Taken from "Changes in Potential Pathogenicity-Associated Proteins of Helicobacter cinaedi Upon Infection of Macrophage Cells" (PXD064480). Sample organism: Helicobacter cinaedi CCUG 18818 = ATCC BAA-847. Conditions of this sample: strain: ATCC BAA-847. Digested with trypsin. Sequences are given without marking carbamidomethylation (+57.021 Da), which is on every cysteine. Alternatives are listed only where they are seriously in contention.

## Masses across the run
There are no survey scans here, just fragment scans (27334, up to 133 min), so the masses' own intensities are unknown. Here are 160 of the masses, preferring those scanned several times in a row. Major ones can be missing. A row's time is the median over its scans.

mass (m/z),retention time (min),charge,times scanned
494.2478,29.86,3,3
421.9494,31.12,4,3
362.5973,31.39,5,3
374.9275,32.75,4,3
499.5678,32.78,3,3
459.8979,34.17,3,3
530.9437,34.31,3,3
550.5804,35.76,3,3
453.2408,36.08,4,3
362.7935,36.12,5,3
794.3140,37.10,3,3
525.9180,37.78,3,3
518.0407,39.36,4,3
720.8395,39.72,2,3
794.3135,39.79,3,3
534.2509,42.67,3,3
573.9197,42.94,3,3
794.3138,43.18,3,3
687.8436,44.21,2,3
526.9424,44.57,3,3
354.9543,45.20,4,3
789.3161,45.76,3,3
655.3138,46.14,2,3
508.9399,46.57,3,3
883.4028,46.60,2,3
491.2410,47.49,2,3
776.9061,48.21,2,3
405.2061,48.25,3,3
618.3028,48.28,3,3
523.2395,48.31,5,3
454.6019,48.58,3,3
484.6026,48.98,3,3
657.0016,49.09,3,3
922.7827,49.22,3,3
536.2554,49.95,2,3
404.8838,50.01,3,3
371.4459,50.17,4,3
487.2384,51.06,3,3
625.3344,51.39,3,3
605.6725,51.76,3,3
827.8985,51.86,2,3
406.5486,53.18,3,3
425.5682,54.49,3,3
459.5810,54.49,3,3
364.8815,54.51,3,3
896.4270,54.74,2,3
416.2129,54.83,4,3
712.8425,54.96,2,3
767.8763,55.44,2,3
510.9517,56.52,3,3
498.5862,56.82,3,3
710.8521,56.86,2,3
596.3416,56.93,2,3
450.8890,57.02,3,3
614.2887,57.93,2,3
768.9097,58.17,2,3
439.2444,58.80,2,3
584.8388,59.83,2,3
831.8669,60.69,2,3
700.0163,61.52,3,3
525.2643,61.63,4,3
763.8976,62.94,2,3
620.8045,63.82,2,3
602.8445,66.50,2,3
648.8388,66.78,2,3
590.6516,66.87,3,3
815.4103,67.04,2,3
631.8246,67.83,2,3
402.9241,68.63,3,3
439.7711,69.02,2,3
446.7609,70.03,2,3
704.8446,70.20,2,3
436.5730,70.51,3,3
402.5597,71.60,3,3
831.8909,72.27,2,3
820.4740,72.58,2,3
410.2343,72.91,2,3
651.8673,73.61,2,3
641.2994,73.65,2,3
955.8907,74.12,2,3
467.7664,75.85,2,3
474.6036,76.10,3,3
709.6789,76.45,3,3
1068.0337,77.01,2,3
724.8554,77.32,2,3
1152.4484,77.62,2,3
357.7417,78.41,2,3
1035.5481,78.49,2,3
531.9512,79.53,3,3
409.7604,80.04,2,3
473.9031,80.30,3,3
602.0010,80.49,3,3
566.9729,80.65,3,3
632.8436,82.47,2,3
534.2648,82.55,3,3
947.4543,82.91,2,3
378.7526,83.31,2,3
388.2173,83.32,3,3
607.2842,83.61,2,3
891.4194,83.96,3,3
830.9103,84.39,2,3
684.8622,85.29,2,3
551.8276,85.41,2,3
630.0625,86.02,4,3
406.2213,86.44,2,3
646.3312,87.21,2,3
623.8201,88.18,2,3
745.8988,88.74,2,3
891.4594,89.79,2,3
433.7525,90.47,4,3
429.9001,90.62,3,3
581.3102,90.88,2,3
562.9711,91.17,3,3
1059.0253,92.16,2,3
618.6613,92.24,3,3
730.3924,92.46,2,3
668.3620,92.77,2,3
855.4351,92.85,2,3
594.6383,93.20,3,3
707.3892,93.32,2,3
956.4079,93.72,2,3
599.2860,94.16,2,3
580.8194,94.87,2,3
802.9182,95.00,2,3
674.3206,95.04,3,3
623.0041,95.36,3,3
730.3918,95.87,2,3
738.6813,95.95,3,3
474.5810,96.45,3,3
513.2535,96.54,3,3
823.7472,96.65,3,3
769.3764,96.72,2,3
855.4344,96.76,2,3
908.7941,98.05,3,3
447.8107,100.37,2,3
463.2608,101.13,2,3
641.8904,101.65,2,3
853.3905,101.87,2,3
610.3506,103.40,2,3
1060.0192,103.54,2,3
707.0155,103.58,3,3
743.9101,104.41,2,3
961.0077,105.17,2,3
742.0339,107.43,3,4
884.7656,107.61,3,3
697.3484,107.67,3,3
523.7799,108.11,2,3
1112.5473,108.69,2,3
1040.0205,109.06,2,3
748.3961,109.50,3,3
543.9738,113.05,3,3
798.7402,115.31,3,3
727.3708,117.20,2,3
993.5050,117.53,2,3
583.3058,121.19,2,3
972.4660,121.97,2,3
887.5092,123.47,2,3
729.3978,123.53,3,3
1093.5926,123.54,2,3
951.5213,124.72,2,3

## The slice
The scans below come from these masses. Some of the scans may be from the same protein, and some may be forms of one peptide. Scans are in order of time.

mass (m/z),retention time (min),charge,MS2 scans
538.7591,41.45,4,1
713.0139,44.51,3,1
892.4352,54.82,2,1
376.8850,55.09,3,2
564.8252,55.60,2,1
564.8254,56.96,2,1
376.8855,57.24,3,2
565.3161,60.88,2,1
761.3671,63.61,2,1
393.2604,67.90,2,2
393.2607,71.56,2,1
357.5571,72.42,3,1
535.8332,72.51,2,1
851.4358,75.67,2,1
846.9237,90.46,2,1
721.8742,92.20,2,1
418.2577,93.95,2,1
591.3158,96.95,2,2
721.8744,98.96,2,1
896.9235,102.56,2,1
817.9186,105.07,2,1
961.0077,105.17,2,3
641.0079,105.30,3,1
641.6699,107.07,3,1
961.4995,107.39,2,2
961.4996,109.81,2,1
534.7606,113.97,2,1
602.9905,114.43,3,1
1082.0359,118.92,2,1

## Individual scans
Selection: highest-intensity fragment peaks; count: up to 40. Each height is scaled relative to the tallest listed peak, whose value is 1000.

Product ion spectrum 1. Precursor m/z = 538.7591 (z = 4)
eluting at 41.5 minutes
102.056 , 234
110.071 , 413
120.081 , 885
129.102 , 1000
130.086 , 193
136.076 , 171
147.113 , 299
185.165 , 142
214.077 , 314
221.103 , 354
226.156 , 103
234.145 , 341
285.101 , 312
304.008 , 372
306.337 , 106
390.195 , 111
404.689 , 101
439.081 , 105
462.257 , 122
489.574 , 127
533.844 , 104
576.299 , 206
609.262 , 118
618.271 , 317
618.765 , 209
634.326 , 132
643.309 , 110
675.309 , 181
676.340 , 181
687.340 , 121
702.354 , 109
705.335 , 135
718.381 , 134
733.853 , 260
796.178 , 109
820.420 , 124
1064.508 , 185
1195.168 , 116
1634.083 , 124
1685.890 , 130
Peak identities:
102.056: E immonium
110.071: H immonium
129.102: y1-H2O
130.086: y1-NH3
147.113: y1
221.103: b2-CH4SO
234.145: y2
285.101: b2
462.257: y4
576.299: y5
609.262: b10-H2O++
618.271: b10++
705.335: y6
Candidate peptides:
#1 M(ox)HPKPCTHTELVENLDSK - highly likely
From: Glycosyltransferase 2-like domain-containing protein (HCBAA847_1328, A0AAI8MN31)

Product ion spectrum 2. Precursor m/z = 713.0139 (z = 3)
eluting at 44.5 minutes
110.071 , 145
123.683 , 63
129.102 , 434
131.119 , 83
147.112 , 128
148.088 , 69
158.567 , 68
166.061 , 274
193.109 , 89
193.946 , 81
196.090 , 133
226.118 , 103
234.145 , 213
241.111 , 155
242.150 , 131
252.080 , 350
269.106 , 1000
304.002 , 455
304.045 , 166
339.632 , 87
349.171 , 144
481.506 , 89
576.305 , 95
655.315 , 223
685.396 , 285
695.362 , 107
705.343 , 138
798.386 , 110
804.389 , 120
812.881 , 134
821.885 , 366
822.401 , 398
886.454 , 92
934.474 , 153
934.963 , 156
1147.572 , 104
Peak identities:
110.071: H immonium
129.102: y1-H2O
147.112: y1
234.145: y2
241.111: a2
269.106: b2
349.171: y3
576.305: y5
705.343: y6
812.881: y14-H2O++
821.885: y14++
934.474: y16++
1147.572: y10
Candidate peptides:
#1 MHPKPCTHTELVENLDSK via the M+1 peak - highly likely
From: Glycosyltransferase 2-like domain-containing protein (HCBAA847_1328, A0AAI8MN31)

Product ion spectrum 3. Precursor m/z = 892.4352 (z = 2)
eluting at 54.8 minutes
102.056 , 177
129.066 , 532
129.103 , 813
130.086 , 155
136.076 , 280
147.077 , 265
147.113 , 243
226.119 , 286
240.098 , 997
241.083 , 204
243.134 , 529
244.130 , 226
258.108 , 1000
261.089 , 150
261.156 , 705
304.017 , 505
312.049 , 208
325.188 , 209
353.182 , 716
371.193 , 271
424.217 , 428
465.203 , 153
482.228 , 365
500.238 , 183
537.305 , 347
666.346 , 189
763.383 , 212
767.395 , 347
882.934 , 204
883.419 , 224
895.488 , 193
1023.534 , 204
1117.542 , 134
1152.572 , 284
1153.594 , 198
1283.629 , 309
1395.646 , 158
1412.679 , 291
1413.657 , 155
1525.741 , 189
Peak identities:
102.056: a1
129.103: y1-H2O
130.086: y1-NH3
136.076: Y immonium
147.113: y1
240.098: b2-H2O
241.083: b2-NH3
243.134: int LE
244.130: y2-NH3
258.108: b2
261.089: int EM
261.156: y2
353.182: b3-H2O
371.193: b3
424.217: y3
482.228: b4-H2O
500.238: b4
537.305: y4
666.346: y5
763.383: y12++
767.395: y6
882.934: prec-H2O++
883.419: prec-NH3++
895.488: y7
1023.534: y8
1152.572: y9
1283.629: y10
1395.646: y11-NH3
1412.679: y11
1525.741: y12
Candidate peptides:
#1 EQLEMEQKTELYNK via the M+1 peak - almost certain
From: Trigger factor (tig, A0AAI8ML35)

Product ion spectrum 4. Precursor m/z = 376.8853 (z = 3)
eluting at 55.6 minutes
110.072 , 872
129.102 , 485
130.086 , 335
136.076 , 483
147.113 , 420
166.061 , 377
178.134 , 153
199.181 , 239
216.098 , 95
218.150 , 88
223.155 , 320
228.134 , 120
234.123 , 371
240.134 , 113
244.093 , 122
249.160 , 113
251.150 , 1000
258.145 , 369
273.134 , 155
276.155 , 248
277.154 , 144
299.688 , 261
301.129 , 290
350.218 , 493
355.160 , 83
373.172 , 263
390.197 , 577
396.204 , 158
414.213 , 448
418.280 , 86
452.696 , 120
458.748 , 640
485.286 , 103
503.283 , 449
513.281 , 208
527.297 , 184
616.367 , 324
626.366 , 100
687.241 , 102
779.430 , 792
Peak identities:
110.072: H immonium
129.102: y1-H2O
130.086: y1-NH3
136.076: Y immonium
147.113: y1
216.098: int NE-CO
223.155: int LH-CO
228.134: int LN
244.093: int NE
249.160: int YL-CO
251.150: int LH
258.145: y2-H2O
273.134: int HY-CO
276.155: y2
277.154: int YL
301.129: int HY
350.218: b3
373.172: y3-NH3
390.197: y3
414.213: int LHY
458.748: y7++
485.286: a4
503.283: y4
513.281: b4
527.297: int LHYL
616.367: y5
626.366: b5
779.430: y6
Candidate peptides:
#1 VLHYLLNEK - almost certain
From: Trigger factor (tig, A0AAI8ML35)

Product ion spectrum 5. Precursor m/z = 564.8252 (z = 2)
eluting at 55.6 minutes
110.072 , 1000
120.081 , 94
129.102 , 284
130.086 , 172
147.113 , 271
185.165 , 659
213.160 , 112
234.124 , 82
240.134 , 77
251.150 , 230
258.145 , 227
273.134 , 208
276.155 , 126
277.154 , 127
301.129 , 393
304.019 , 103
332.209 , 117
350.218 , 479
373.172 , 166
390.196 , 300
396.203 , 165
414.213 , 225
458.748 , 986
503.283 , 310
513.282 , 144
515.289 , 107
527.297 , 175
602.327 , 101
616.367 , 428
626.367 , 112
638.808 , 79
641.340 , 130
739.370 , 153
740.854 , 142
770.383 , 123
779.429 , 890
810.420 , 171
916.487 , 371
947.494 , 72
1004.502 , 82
Same neutral mass as scan 4, at another charge and at about the same time. The peaks in common include that scan's b5, y1, y2, y3, y4, y5, y6 and y7++.
Peak identities:
110.072: H immonium
129.102: y1-H2O
130.086: y1-NH3
147.113: y1
185.165: a2
213.160: b2
251.150: int LH
258.145: y2-H2O
273.134: int HY-CO
276.155: y2
277.154: int YL
301.129: int HY
332.209: b3-H2O
350.218: b3
373.172: y3-NH3
390.196: y3
414.213: int LHY
458.748: y7++
503.283: y4
513.282: b4
515.289: y8++
527.297: int LHYL
616.367: y5
626.367: b5
779.429: y6
916.487: y7
Candidate peptides:
#1 VLHYLLNEK - almost certain
From: Trigger factor (tig, A0AAI8ML35)

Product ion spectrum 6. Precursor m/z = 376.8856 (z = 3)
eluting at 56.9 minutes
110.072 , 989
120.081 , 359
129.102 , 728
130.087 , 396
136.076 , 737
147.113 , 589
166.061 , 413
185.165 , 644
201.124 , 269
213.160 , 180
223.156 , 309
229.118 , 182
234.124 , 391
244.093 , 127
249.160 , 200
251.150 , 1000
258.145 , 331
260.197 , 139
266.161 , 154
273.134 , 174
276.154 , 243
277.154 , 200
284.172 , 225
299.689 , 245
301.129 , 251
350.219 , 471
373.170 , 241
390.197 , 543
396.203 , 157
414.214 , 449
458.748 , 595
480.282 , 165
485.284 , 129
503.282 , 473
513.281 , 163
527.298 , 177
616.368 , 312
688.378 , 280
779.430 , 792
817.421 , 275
The same neutral mass as scan 5, at another charge. Shared peaks include that scan's b4, y1, y2, y3, y4, y5, y6 and y7++.
Peak identities:
110.072: H immonium
129.102: y1-H2O
130.087: y1-NH3
136.076: Y immonium
147.113: y1
185.165: a2
213.160: b2
223.156: int LH-CO
244.093: int NE
249.160: int YL-CO
251.150: int LH
258.145: y2-H2O
273.134: int HY-CO
276.154: y2
277.154: int YL
301.129: int HY
350.219: b3
373.170: y3-NH3
390.197: y3
414.214: int LHY
458.748: y7++
485.284: a4
503.282: y4
513.281: b4
527.298: int LHYL
616.368: y5
779.430: y6
Candidate peptides:
#1 VLHYLLNEK - almost certain
From: Trigger factor (tig, A0AAI8ML35)

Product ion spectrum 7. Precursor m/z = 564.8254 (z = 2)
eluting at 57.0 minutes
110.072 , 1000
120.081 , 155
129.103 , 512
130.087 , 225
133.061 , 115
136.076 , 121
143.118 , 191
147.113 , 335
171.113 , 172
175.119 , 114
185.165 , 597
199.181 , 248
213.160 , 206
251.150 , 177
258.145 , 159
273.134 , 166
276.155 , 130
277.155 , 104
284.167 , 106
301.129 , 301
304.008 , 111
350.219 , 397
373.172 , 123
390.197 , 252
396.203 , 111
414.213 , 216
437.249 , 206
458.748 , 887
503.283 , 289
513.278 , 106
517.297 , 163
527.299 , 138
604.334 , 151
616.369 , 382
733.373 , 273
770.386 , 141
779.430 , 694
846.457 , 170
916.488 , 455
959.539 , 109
Same precursor as scan 5. Recurring here: that scan's y1, y2, y3, y4, y5, y6, y7 and y7++.
Peak identities:
110.072: H immonium
129.103: y1-H2O
130.087: y1-NH3
136.076: Y immonium
147.113: y1
185.165: a2
213.160: b2
251.150: int LH
258.145: y2-H2O
273.134: int HY-CO
276.155: y2
277.155: int YL
301.129: int HY
350.219: b3
373.172: y3-NH3
390.197: y3
414.213: int LHY
458.748: y7++
503.283: y4
513.278: b4
527.299: int LHYL
616.369: y5
779.430: y6
916.488: y7
Candidate peptides:
#1 VLHYLLNEK - almost certain
From: Trigger factor (tig, A0AAI8ML35)

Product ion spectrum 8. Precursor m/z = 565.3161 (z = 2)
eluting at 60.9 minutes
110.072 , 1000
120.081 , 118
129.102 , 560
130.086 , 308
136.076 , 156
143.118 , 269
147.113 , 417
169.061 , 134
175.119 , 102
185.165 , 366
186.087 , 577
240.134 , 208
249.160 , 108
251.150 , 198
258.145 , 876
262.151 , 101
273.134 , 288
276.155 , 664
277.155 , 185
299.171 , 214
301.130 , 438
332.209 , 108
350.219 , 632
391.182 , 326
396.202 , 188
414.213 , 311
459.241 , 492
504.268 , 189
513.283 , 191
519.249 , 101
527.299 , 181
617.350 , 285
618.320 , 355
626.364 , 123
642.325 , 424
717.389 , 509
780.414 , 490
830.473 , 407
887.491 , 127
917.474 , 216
Relative to scan 7, this peptide measures about 0.98 Da heavier. Shared peaks include scan 7's b3, b4, y1 and y2. Shifted by that mass: that scan's y3 to 391.182, y4 to 504.268, y5 to 617.350, y6 to 780.414, y7 to 917.474.
Peak identities:
110.072: H immonium
129.102: y1-H2O
130.086: y1-NH3
136.076: Y immonium
147.113: y1
185.165: a2
249.160: int YL-CO
251.150: int LH
258.145: y2-H2O
273.134: int HY-CO
276.155: y2
277.155: int YL
301.130: int HY
332.209: b3-H2O
350.219: b3
391.182: y3
414.213: int LHY
459.241: y7++
504.268: y4
513.283: b4
527.299: int LHYL
617.350: y5
626.364: b5
780.414: y6
917.474: y7
Candidate peptides:
#1 VLHYLLN(deam)EK - almost certain
From: Trigger factor (tig, A0AAI8ML35)

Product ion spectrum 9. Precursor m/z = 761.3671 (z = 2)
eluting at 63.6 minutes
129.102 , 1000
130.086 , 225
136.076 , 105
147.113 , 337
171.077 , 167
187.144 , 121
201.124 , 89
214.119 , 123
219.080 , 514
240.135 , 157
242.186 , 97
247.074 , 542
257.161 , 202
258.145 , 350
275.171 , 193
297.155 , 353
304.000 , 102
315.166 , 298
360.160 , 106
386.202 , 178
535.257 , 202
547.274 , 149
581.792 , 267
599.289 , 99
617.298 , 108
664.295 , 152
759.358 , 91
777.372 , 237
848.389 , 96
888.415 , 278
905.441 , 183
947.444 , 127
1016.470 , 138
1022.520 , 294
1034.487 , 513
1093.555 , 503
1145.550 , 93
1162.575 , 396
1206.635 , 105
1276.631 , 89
Peak identities:
129.102: y1-H2O
130.086: y1-NH3
147.113: y1
219.080: a2
242.186: int IK
247.074: b2
257.161: y2-H2O
258.145: y2-NH3
275.171: y2
360.160: b3
386.202: y3-H2O
535.257: y4
581.792: y9++
599.289: b5-H2O
617.298: b5
664.295: y5
777.372: y6
888.415: y7-NH3
905.441: y7
1016.470: y8-H2O
1034.487: y8
1145.550: y9-NH3
1162.575: y9
Candidate peptides:
#1 DMIKEQLEMEQK - almost certain
From: Trigger factor (tig, A0AAI8ML35)

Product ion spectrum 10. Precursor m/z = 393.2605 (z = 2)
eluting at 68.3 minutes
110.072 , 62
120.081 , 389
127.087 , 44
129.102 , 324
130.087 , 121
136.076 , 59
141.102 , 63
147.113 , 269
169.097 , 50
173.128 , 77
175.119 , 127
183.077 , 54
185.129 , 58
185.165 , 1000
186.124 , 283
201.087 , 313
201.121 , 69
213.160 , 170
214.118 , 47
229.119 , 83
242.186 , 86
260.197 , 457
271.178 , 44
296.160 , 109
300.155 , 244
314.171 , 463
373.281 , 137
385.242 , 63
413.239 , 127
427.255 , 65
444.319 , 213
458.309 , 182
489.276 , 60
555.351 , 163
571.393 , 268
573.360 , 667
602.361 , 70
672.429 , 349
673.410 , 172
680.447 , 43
Peak identities:
129.102: y1-H2O
130.087: y1-NH3
147.113: y1
183.077: int EA-H2O
185.129: int AL
185.165: a2
201.087: int EA
213.160: b2
229.119: int VE
242.186: y2-H2O
260.197: y2
296.160: int EAL-H2O
300.155: int VEA
314.171: int EAL
373.281: y3
385.242: a4
413.239: b4
427.255: int EALL
444.319: y4
555.351: y5-H2O
573.360: y5
672.429: y6
Candidate peptides:
#1 LVEALLK - almost certain
From: Trigger factor (tig, A0AAI8ML35)

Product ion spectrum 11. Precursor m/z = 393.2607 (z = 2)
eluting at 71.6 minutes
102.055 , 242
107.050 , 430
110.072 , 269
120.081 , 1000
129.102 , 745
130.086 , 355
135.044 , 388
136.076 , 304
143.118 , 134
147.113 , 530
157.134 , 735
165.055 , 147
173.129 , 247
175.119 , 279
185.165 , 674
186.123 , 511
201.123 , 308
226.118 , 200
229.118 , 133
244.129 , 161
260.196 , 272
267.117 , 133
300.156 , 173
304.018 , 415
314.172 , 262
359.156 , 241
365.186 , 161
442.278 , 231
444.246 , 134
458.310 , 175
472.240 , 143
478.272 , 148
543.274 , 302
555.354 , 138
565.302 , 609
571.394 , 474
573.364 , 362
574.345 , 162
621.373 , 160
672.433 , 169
The same precursor as scan 10, but 3 min later. The peaks in common include scan 10's y1, y2, y5 and y6.
Peak identities:
102.055: E immonium
129.102: y1-H2O
130.086: y1-NH3
147.113: y1
185.165: a2
260.196: y2
555.354: y5-H2O
573.364: y5
672.433: y6
Candidate peptides:
#1 LVEALLK - almost certain
From: Trigger factor (tig, A0AAI8ML35)

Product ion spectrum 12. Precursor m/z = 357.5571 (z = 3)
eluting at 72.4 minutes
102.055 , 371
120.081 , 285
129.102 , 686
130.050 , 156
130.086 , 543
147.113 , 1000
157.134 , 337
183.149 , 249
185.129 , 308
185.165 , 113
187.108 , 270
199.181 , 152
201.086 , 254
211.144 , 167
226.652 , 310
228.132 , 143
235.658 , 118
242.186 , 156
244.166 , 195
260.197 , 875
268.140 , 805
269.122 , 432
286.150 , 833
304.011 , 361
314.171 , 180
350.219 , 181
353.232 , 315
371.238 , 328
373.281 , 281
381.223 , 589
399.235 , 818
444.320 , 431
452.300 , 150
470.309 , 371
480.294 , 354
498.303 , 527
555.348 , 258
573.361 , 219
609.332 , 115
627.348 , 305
Against scan 11, the neutral mass is about 285.14 Da heavier. Shared peaks include scan 11's y1, y2 and y5.
Peak identities:
102.055: a1
129.102: y1-H2O
130.086: y1-NH3
147.113: y1
157.134: int AL-CO
185.129: int AL
201.086: int EA
242.186: y2-H2O
260.197: y2
268.140: b2-H2O
269.122: b2-NH3
286.150: b2
314.171: int EAL
371.238: a3
373.281: y3
381.223: b3-H2O
399.235: b3
444.320: y4
470.309: a4
480.294: b4-H2O
498.303: b4
555.348: y5-H2O
573.361: y5
609.332: b5-H2O
627.348: b5
Candidate peptides:
#1 ERLVEALLK - almost certain
From: Trigger factor (tig, A0AAI8ML35)

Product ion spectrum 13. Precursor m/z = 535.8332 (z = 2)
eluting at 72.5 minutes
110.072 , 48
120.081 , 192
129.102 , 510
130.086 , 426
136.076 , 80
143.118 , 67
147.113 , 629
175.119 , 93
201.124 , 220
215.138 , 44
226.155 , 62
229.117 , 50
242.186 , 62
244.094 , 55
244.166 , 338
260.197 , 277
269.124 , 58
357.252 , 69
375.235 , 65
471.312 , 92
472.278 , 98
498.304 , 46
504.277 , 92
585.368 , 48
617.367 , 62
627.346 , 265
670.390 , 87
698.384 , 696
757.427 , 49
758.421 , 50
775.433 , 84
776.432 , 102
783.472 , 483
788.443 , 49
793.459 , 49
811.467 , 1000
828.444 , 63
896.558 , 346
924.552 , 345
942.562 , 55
Same neutral mass as scan 12, at another charge and at about the same time. Shared peaks include that scan's b4, b5, y1 and y2.
Peak identities:
129.102: y1-H2O
130.086: y1-NH3
147.113: y1
201.124: int VE-CO
229.117: int VE
242.186: y2-H2O
260.197: y2
269.124: b2-NH3
471.312: y8++
498.304: b4
627.346: b5
670.390: a6
698.384: b6
783.472: a7
793.459: b7-H2O
811.467: b7
896.558: a8
924.552: b8
Candidate peptides:
#1 ERLVEALLK - almost certain
From: Trigger factor (tig, A0AAI8ML35)

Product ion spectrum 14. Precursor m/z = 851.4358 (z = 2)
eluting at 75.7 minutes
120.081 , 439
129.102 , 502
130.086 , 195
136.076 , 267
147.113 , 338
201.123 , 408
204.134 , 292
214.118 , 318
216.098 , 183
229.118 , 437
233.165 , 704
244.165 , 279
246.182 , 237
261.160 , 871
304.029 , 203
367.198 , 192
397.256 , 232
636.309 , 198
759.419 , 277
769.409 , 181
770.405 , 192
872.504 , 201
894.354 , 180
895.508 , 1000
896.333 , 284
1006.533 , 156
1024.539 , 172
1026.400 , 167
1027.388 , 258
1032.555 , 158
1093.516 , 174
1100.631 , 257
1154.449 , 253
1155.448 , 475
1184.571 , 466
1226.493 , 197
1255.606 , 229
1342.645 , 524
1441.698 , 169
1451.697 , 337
Peak identities:
120.081: F immonium
129.102: y1-H2O
130.086: y1-NH3
147.113: y1
233.165: a2
261.160: b2
397.256: y3
636.309: int PSSNLH
895.508: y8
1006.533: y9-H2O
1024.539: y9
1184.571: y10
1255.606: y11
1342.645: y12
1441.698: y13
Candidate peptides:
#1 LFVSACEPSSNLHLK - almost certain
From: Lipid-A-disaccharide synthase (lpxB, A0AAI8MKE6)

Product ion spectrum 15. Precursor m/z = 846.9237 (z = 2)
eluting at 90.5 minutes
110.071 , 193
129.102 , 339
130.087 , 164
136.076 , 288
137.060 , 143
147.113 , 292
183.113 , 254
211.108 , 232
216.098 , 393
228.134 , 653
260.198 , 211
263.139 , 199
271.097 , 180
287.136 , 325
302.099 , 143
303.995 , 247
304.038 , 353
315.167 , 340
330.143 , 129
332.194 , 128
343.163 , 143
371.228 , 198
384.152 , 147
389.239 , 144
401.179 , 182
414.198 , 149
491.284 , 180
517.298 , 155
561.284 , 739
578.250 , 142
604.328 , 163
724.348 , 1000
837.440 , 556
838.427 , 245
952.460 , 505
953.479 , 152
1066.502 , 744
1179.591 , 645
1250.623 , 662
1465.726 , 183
Peak identities:
129.102: y1-H2O
130.087: y1-NH3
136.076: Y immonium
147.113: y1
211.108: b2-NH3
216.098: int SQ
228.134: b2
260.198: y2
287.136: int SQA
302.099: int GDE
315.167: b3
330.143: int NSQ
343.163: int LND
371.228: y3-H2O
389.239: y3
401.179: int NSQA
414.198: int ALND
561.284: y5
724.348: y6
837.440: y7
952.460: y8
1066.502: y9
1179.591: y10
1250.623: y11
1465.726: y13
Candidate peptides:
#1 LNSQALNDIYGDEIK - almost certain
From: Lipid-A-disaccharide synthase (lpxB, A0AAI8MKE6)

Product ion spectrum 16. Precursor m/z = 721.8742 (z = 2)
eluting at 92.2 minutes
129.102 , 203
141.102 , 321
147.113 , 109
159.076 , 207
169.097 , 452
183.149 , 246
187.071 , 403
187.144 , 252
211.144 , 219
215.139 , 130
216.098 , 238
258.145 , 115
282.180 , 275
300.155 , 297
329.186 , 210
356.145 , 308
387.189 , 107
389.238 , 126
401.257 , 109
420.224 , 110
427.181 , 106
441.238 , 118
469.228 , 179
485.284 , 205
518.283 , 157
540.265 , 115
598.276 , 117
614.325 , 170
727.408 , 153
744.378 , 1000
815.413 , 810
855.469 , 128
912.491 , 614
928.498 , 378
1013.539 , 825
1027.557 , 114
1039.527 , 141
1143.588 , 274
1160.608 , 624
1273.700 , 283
Peak identities:
129.102: y1-H2O
147.113: y1
159.076: a2
187.071: b2
258.145: y2-H2O
282.180: int LAP
300.155: b3
356.145: int PEE
387.189: b4
389.238: y3
427.181: int APEE
469.228: int PEEI
518.283: y4
598.276: int PEEIE
744.378: y6
815.413: y7
928.498: y8
1039.527: y9-NH3
1143.588: y10
Candidate peptides:
#1 N(deam)ALSQLAPEEIEK - almost certain
From: Trigger factor (tig, A0AAI8ML35)

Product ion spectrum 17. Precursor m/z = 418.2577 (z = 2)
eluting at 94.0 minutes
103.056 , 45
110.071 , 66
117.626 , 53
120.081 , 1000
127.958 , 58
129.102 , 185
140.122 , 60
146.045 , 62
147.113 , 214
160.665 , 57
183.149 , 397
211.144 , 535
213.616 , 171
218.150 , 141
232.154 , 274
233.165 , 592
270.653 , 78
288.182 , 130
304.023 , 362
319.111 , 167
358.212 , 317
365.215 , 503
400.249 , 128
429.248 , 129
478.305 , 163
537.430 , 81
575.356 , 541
Peak identities:
120.081: F immonium
129.102: y1-H2O
147.113: y1
183.149: int PI-CO
211.144: int PI
218.150: y2
233.165: a2
288.182: y5++
358.212: b3
365.215: y3
429.248: int PIFA
478.305: y4
575.356: y5
Candidate peptides:
#1 IFPIFAK - almost certain
From: Lipid-A-disaccharide synthase (lpxB, A0AAI8MKE6)

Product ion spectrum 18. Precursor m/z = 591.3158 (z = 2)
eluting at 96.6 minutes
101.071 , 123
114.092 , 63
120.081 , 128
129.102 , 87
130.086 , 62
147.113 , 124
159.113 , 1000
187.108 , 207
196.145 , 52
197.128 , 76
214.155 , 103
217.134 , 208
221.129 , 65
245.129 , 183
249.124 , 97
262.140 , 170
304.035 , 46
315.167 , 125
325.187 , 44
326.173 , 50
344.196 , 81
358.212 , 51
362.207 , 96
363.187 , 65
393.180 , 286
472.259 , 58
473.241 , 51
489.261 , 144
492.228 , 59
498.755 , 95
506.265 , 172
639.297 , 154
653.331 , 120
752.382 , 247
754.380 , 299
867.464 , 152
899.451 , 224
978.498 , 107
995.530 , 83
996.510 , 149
Peak identities:
101.071: Q immonium
120.081: F immonium
129.102: y1-H2O
130.086: y1-NH3
147.113: y1
159.113: a2
187.108: b2
221.129: int TF-CO
249.124: int TF
262.140: y2
315.167: b3
344.196: int ITF-H2O
362.207: int ITF
393.180: y3
489.261: y8-H2O++
506.265: y4
653.331: y5
754.380: y6
867.464: y7
978.498: y8-NH3
995.530: y8
Candidate peptides:
#1 SVQITFIMDK - almost certain
From: Trigger factor (tig, A0AAI8ML35)

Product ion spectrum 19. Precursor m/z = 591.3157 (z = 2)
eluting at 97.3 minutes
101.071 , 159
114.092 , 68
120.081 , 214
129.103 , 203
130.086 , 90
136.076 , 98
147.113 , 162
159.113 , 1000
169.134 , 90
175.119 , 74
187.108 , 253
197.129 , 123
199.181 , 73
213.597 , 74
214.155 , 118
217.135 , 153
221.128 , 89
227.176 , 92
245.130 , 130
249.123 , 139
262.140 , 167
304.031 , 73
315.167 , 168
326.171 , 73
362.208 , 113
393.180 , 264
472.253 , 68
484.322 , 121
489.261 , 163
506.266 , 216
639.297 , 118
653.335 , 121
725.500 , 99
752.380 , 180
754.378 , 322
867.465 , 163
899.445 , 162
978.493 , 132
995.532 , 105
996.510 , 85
The same precursor as scan 18. Shared peaks include scan 18's y1, y2, y3, y4, y5, y6, y7 and y8.
Peak identities:
101.071: Q immonium
120.081: F immonium
129.103: y1-H2O
130.086: y1-NH3
147.113: y1
159.113: a2
187.108: b2
221.128: int TF-CO
249.123: int TF
262.140: y2
315.167: b3
362.208: int ITF
393.180: y3
489.261: y8-H2O++
506.266: y4
653.335: y5
754.378: y6
867.465: y7
978.493: y8-NH3
995.532: y8
Candidate peptides:
#1 SVQITFIMDK - almost certain
From: Trigger factor (tig, A0AAI8ML35)

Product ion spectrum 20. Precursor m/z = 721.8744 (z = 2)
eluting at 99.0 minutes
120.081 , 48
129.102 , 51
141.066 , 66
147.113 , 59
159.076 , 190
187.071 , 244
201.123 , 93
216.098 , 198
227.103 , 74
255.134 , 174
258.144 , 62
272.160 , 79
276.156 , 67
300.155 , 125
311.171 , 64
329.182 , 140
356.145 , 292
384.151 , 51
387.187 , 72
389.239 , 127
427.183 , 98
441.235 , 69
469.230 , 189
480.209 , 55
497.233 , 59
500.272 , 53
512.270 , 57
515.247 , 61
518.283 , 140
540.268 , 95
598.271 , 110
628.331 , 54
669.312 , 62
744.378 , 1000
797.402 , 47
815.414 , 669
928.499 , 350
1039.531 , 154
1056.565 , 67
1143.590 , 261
Same precursor as scan 16, but 7 min later. The peaks in common include scan 16's b4, y1, y3, y4, y6, y7, y8 and y10.
Peak identities:
129.102: y1-H2O
147.113: y1
159.076: a2
187.071: b2
201.123: int LS
216.098: int SQ
227.103: int PE
258.144: y2-H2O
272.160: a3
276.156: y2
300.155: b3
311.171: int LSQ-H2O
329.182: int LSQ
356.145: int PEE
387.187: b4
389.239: y3
427.183: int APEE
469.230: int PEEI
497.233: b5-H2O
500.272: y4-H2O
515.247: b5
518.283: y4
598.271: int PEEIE
628.331: b6
744.378: y6
797.402: y7-H2O
815.414: y7
928.499: y8
1039.531: y9-NH3
1056.565: y9
1143.590: y10
Candidate peptides:
#1 N(deam)ALSQLAPEEIEK - almost certain
From: Trigger factor (tig, A0AAI8ML35)

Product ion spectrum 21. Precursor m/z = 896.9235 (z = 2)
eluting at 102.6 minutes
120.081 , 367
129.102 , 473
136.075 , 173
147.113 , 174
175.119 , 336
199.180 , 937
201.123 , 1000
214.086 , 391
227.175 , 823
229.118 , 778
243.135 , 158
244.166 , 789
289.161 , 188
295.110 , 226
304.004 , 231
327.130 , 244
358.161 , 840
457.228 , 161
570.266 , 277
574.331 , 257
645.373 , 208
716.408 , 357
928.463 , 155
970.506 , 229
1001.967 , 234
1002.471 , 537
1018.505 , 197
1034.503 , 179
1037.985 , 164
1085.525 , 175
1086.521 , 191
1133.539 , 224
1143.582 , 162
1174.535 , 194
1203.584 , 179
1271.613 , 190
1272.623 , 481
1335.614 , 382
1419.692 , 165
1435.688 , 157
Peak identities: none made
Candidate peptides: none found

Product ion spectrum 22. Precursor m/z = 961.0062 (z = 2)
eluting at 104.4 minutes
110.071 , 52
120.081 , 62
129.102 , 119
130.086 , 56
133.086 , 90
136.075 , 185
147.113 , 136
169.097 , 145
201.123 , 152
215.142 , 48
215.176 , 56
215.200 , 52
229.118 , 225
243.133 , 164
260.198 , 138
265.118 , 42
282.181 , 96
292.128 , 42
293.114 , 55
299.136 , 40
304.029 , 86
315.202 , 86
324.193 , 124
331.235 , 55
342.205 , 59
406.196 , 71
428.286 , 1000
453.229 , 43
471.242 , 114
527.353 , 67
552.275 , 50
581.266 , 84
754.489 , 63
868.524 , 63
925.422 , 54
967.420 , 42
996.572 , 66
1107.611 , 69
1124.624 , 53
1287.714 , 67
Peak identities:
129.102: y1-H2O
130.086: y1-NH3
136.075: Y immonium
147.113: y1
169.097: int PA
201.123: a2
229.118: b2
243.133: int LE
260.198: y2
265.118: int EY-CO
282.181: int PAI
292.128: int YQ
293.114: int EY
324.193: b3-H2O
331.235: y3
342.205: b3
406.196: int LEY
428.286: y4
453.229: b4-H2O
471.242: b4
527.353: y5
754.489: y7
868.524: y8
925.422: b7
996.572: y9
1107.611: y10-NH3
1124.624: y10
1287.714: y11
Candidate peptides:
#1 EVLEYYQQNNLVPAIK - almost certain
From: Trigger factor (tig, A0AAI8ML35)

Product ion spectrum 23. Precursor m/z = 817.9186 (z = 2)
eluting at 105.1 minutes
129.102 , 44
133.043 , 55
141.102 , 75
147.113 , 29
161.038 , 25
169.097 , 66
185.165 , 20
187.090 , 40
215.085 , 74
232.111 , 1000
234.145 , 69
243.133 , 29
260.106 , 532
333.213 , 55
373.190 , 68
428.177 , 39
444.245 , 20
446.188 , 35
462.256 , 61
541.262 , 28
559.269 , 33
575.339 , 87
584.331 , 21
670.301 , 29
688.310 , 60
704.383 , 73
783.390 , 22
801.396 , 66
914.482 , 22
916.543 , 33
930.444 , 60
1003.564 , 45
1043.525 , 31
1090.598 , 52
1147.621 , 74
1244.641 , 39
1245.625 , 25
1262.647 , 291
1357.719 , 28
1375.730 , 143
Peak identities: none made
Candidate peptides: unknown

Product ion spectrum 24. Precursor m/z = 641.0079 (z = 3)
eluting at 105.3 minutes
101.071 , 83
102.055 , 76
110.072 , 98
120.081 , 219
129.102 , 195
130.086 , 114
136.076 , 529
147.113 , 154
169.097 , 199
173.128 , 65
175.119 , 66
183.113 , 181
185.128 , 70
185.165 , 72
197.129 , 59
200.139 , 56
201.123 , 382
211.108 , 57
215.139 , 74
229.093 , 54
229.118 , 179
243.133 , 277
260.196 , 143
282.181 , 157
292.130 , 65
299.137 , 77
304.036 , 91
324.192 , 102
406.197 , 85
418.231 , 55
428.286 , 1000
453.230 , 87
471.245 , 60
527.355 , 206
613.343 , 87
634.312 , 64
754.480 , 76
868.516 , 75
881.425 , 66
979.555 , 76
The same neutral mass as scan 22, at another charge. The peaks in common include scan 22's b2, b4, y1, y2, y4, y5 and y7.
Peak identities:
101.071: Q immonium
102.055: a1
129.102: y1-H2O
130.086: y1-NH3
136.076: Y immonium
147.113: y1
169.097: int PA
185.128: int AI
197.129: int VP
201.123: a2
211.108: b2-H2O
215.139: int LE-CO
229.093: int NN
229.118: b2
243.133: int LE
260.196: y2
282.181: int PAI
292.130: int YQ
324.192: b3-H2O
406.197: int LEY
428.286: y4
453.230: b4-H2O
471.245: b4
527.355: y5
634.312: b5
754.480: y7
979.555: y9-NH3
Candidate peptides:
#1 EVLEYYQQNNLVPAIK - almost certain
From: Trigger factor (tig, A0AAI8ML35)

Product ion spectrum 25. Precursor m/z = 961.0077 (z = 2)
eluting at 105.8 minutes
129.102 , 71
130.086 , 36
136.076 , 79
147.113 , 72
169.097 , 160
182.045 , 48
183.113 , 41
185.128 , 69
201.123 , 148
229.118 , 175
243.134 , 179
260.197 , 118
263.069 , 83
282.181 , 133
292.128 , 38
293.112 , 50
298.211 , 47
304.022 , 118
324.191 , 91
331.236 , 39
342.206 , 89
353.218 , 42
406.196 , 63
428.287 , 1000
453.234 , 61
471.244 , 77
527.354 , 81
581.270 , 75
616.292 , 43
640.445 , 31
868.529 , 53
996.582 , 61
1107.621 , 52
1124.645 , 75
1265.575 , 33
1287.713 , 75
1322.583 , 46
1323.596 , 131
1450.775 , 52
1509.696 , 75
Same neutral mass as scan 24, in a different charge state. Shared peaks include scan 24's b2, b4, y1, y2, y4 and y5.
Peak identities:
129.102: y1-H2O
130.086: y1-NH3
136.076: Y immonium
147.113: y1
169.097: int PA
185.128: int AI
201.123: a2
229.118: b2
243.134: int LE
260.197: y2
282.181: int PAI
292.128: int YQ
293.112: int EY
324.191: b3-H2O
331.236: y3
342.206: b3
406.196: int LEY
428.287: y4
453.234: b4-H2O
471.244: b4
527.354: y5
616.292: b5-H2O
640.445: y6
868.529: y8
996.582: y9
1107.621: y10-NH3
1124.645: y10
1287.713: y11
1450.775: y12
Candidate peptides:
#1 EVLEYYQQNNLVPAIK - almost certain
From: Trigger factor (tig, A0AAI8ML35)

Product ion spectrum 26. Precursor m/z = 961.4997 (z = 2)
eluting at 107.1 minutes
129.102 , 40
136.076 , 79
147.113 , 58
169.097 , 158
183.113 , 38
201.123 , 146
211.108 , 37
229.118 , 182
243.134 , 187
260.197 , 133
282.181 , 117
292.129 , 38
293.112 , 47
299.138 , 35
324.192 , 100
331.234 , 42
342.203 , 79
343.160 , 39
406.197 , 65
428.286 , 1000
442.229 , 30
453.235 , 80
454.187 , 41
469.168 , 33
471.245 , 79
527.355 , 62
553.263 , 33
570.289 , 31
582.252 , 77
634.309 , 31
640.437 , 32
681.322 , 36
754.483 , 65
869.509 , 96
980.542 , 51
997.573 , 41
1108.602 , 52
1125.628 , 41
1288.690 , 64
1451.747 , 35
Against scan 24, this peptide measures about 0.98 Da heavier. Recurring here: scan 24's b2, b4, b5, y1, y2, y4, y5 and y7.
Peak identities:
129.102: y1-H2O
136.076: Y immonium
147.113: y1
169.097: int PA
201.123: a2
211.108: b2-H2O
229.118: b2
243.134: int LE
260.197: y2
282.181: int PAI
292.129: int YQ
293.112: int EY
324.192: b3-H2O
331.234: y3
342.203: b3
343.160: int N(deam)NL
406.197: int LEY
428.286: y4
442.229: int N(deam)NLV
453.235: b4-H2O
471.245: b4
527.355: y5
634.309: b5
640.437: y6
754.483: y7
869.509: y8
980.542: y9-NH3
997.573: y9
1108.602: y10-NH3
1125.628: y10
1288.690: y11
1451.747: y12
Candidate peptides:
#1 EVLEYYQQN(deam)NLVPAIK - highly likely
#2 EVLEYYQQNN(deam)LVPAIK - less likely
From: Trigger factor (tig, A0AAI8ML35)

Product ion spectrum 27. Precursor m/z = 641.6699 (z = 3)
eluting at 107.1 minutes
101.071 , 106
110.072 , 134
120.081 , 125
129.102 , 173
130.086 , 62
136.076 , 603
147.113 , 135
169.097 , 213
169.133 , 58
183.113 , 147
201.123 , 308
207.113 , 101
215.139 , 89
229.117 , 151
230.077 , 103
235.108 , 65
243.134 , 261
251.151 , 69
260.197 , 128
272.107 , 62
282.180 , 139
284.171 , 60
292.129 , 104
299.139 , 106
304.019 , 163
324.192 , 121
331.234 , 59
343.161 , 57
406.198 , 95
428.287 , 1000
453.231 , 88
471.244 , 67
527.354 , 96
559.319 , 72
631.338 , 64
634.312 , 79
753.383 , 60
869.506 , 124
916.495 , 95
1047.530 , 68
Peak identities:
101.071: Q immonium
129.102: y1-H2O
130.086: y1-NH3
136.076: Y immonium
147.113: y1
169.097: int PA
201.123: a2
215.139: int LE-CO
229.117: b2
230.077: int N(deam)N
243.134: int LE
260.197: y2
282.180: int PAI
292.129: int YQ
324.192: b3-H2O
331.234: y3
343.161: int N(deam)NL
406.198: int LEY
428.287: y4
453.231: b4-H2O
471.244: b4
527.354: y5
634.312: b5
869.506: y8
Candidate peptides:
#1 EVLEYYQQN(deam)NLVPAIK via the M+1 peak - about even
#2 EVLEYYQQNN(deam)LVPAIK via the M+1 peak - about even
From: Trigger factor (tig, A0AAI8ML35)

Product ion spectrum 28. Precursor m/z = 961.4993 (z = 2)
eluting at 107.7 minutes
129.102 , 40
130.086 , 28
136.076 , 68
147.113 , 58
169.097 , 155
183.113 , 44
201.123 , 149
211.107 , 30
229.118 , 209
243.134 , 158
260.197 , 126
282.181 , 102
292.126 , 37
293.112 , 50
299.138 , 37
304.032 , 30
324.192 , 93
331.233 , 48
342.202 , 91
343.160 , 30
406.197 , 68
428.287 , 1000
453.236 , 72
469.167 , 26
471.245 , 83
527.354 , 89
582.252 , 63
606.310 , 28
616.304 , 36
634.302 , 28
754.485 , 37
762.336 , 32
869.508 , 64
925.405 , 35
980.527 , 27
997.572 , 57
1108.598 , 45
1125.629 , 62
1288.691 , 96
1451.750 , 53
The same precursor as scan 26. Recurring here: that scan's y4, y5, y7, y8, y9, y10, y11 and y12.
Peak identities:
129.102: y1-H2O
130.086: y1-NH3
136.076: Y immonium
147.113: y1
169.097: int PA
201.123: a2
211.107: b2-H2O
229.118: b2
243.134: int LE
260.197: y2
282.181: int PAI
292.126: int YQ
293.112: int EY
324.192: b3-H2O
331.233: y3
342.202: b3
343.160: int N(deam)NL
406.197: int LEY
428.287: y4
453.236: b4-H2O
471.245: b4
527.354: y5
606.310: a5
616.304: b5-H2O
634.302: b5
754.485: y7
869.508: y8
997.572: y9
1108.598: y10-NH3
1125.629: y10
1288.691: y11
1451.750: y12
Candidate peptides:
#1 EVLEYYQQN(deam)NLVPAIK - highly likely
#2 EVLEYYQQNN(deam)LVPAIK - less likely
From: Trigger factor (tig, A0AAI8ML35)

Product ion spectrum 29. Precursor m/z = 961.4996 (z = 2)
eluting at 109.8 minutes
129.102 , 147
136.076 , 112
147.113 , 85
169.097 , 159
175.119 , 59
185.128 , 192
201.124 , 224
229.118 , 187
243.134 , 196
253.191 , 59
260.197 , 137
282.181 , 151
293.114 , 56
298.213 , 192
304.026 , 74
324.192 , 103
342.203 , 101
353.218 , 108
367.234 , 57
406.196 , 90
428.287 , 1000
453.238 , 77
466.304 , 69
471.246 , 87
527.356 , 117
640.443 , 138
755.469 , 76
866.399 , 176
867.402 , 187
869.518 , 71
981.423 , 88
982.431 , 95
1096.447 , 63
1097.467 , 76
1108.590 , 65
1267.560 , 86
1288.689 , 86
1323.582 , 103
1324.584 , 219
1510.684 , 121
Same precursor as scan 26, but 3 min later. A modification may sit on another residue here, which would move the fragments between the two sites. Shared peaks include scan 26's b4, y1, y2, y4, y5, y6, y8 and y11.
Peak identities:
129.102: y1-H2O
136.076: Y immonium
147.113: y1
169.097: int PA
185.128: int AI
201.124: a2
229.118: b2
243.134: int LE
260.197: y2
282.181: int PAI
293.114: int EY
324.192: b3-H2O
342.203: b3
406.196: int LEY
428.287: y4
453.238: b4-H2O
471.246: b4
527.356: y5
640.443: y6
755.469: y7
869.518: y8
1108.590: y10-NH3
1288.689: y11
Candidate peptides:
#1 EVLEYYQQNN(deam)LVPAIK - highly likely
From: Trigger factor (tig, A0AAI8ML35)

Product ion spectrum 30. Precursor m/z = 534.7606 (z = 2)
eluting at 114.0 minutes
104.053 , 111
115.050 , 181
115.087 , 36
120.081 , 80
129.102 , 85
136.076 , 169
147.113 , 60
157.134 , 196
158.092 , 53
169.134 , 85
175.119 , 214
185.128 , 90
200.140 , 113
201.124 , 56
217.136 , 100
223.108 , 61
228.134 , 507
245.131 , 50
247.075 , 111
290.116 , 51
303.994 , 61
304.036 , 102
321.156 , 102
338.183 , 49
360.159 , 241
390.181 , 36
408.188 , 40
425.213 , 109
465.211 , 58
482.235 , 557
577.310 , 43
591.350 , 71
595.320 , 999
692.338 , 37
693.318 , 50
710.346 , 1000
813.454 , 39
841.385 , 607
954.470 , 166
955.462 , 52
Peak identities:
104.053: M immonium
136.076: Y immonium
158.092: y1-NH3
175.119: y1
200.140: a2
201.124: int LS
228.134: b2
247.075: int MD
321.156: y2-NH3
338.183: y2
360.159: int MDL
465.211: y4-NH3
482.235: y4
577.310: y5-H2O
595.320: y5
692.338: y6-H2O
693.318: y6-NH3
710.346: y6
841.385: y7
Candidate peptides:
#1 INMDLSGYR - about even
#2 INDMLSGYR - less likely

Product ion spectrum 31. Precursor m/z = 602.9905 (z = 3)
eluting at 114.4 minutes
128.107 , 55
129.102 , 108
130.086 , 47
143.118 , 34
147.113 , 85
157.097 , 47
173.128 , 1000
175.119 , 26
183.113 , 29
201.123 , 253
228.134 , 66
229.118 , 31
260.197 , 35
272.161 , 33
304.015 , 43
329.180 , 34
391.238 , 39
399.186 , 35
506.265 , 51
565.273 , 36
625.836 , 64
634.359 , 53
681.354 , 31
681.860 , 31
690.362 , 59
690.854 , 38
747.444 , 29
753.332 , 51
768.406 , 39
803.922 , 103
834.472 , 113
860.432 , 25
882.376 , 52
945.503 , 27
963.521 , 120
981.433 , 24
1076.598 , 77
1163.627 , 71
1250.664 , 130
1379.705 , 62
Peak identities:
129.102: y1-H2O
130.086: y1-NH3
147.113: y1
157.097: int GV
173.128: a2
183.113: b2-H2O
201.123: b2
228.134: int AGV
229.118: int VE
260.197: y2
272.161: b3
329.180: b4
391.238: y3
506.265: y4
625.836: y11++
634.359: y5
681.354: y12-H2O++
681.860: y12-H2O++ isotope
690.362: y12++
747.444: y6
768.406: y14++
803.922: y15++
834.472: y7
945.503: y8-H2O
963.521: y8
1076.598: y9
1163.627: y10
1250.664: y11
1379.705: y12
Candidate peptides:
#1 SIAGVESSLESLKDMIK - almost certain
From: Trigger factor (tig, A0AAI8ML35)

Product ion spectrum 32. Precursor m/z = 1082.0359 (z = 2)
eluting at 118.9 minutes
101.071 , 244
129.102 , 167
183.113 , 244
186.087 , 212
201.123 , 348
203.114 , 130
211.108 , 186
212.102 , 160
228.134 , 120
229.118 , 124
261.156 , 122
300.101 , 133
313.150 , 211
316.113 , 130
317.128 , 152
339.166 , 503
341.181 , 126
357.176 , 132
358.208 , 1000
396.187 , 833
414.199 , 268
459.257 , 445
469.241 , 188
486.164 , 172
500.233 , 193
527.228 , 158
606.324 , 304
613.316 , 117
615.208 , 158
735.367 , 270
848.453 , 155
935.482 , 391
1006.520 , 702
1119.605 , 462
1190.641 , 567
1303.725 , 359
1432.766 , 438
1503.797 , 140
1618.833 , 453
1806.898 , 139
Peak identities: none made
Candidate peptides: unidentified

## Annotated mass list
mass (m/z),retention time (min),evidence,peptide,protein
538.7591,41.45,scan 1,M(ox)HPKPCTHTELVENLDSK,Glycosyltransferase 2-like domain-containing protein (A0AAI8MN31)
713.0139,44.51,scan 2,MHPKPCTHTELVENLDSK via the M+1 peak,Glycosyltransferase 2-like domain-containing protein (A0AAI8MN31)
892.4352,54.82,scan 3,EQLEMEQKTELYNK via the M+1 peak,tig
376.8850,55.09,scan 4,VLHYLLNEK,tig
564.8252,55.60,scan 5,VLHYLLNEK,tig
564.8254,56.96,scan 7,VLHYLLNEK,tig
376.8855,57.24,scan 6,VLHYLLNEK,tig
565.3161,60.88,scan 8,VLHYLLN(deam)EK,tig
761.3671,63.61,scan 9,DMIKEQLEMEQK,tig
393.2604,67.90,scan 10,LVEALLK,tig
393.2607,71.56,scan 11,LVEALLK,tig
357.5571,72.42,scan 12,ERLVEALLK,tig
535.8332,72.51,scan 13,ERLVEALLK,tig
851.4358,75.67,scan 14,LFVSACEPSSNLHLK,lpxB
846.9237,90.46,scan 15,LNSQALNDIYGDEIK,lpxB
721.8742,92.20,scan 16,N(deam)ALSQLAPEEIEK,tig
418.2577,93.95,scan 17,IFPIFAK,lpxB
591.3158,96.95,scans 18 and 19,SVQITFIMDK,tig
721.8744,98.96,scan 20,N(deam)ALSQLAPEEIEK,tig
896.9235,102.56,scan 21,unlabelled,-
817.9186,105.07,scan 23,unlabelled,-
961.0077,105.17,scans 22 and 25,EVLEYYQQNNLVPAIK,tig
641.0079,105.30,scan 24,EVLEYYQQNNLVPAIK,tig
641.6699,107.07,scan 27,EVLEYYQQN(deam)NLVPAIK via the M+1 peak (uncertain),tig
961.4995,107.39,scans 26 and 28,EVLEYYQQN(deam)NLVPAIK (site uncertain),tig
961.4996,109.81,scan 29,EVLEYYQQNN(deam)LVPAIK,tig
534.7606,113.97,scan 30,INMDLSGYR (uncertain),-
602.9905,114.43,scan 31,SIAGVESSLESLKDMIK,tig
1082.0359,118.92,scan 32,unlabelled,-

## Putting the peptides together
- Scans 3, 4, 5, 6, 7, 8, 9, 10, 11, 12, 13, 16, 18, 19, 20, 22, 24, 25, 26, 27, 28, 29 and 31: 9 peptides of Trigger factor (tig, A0AAI8ML35). These scans cover residues 259-289, 293-301, 322-334, 356-365, 396-411 and 419-427 of its 460 residues.
- Scans 14, 15 and 17: 3 peptides of Lipid-A-disaccharide synthase (lpxB, A0AAI8MKE6). These scans cover residues 13-27, 206-212 and 232-246 of its 385 residues.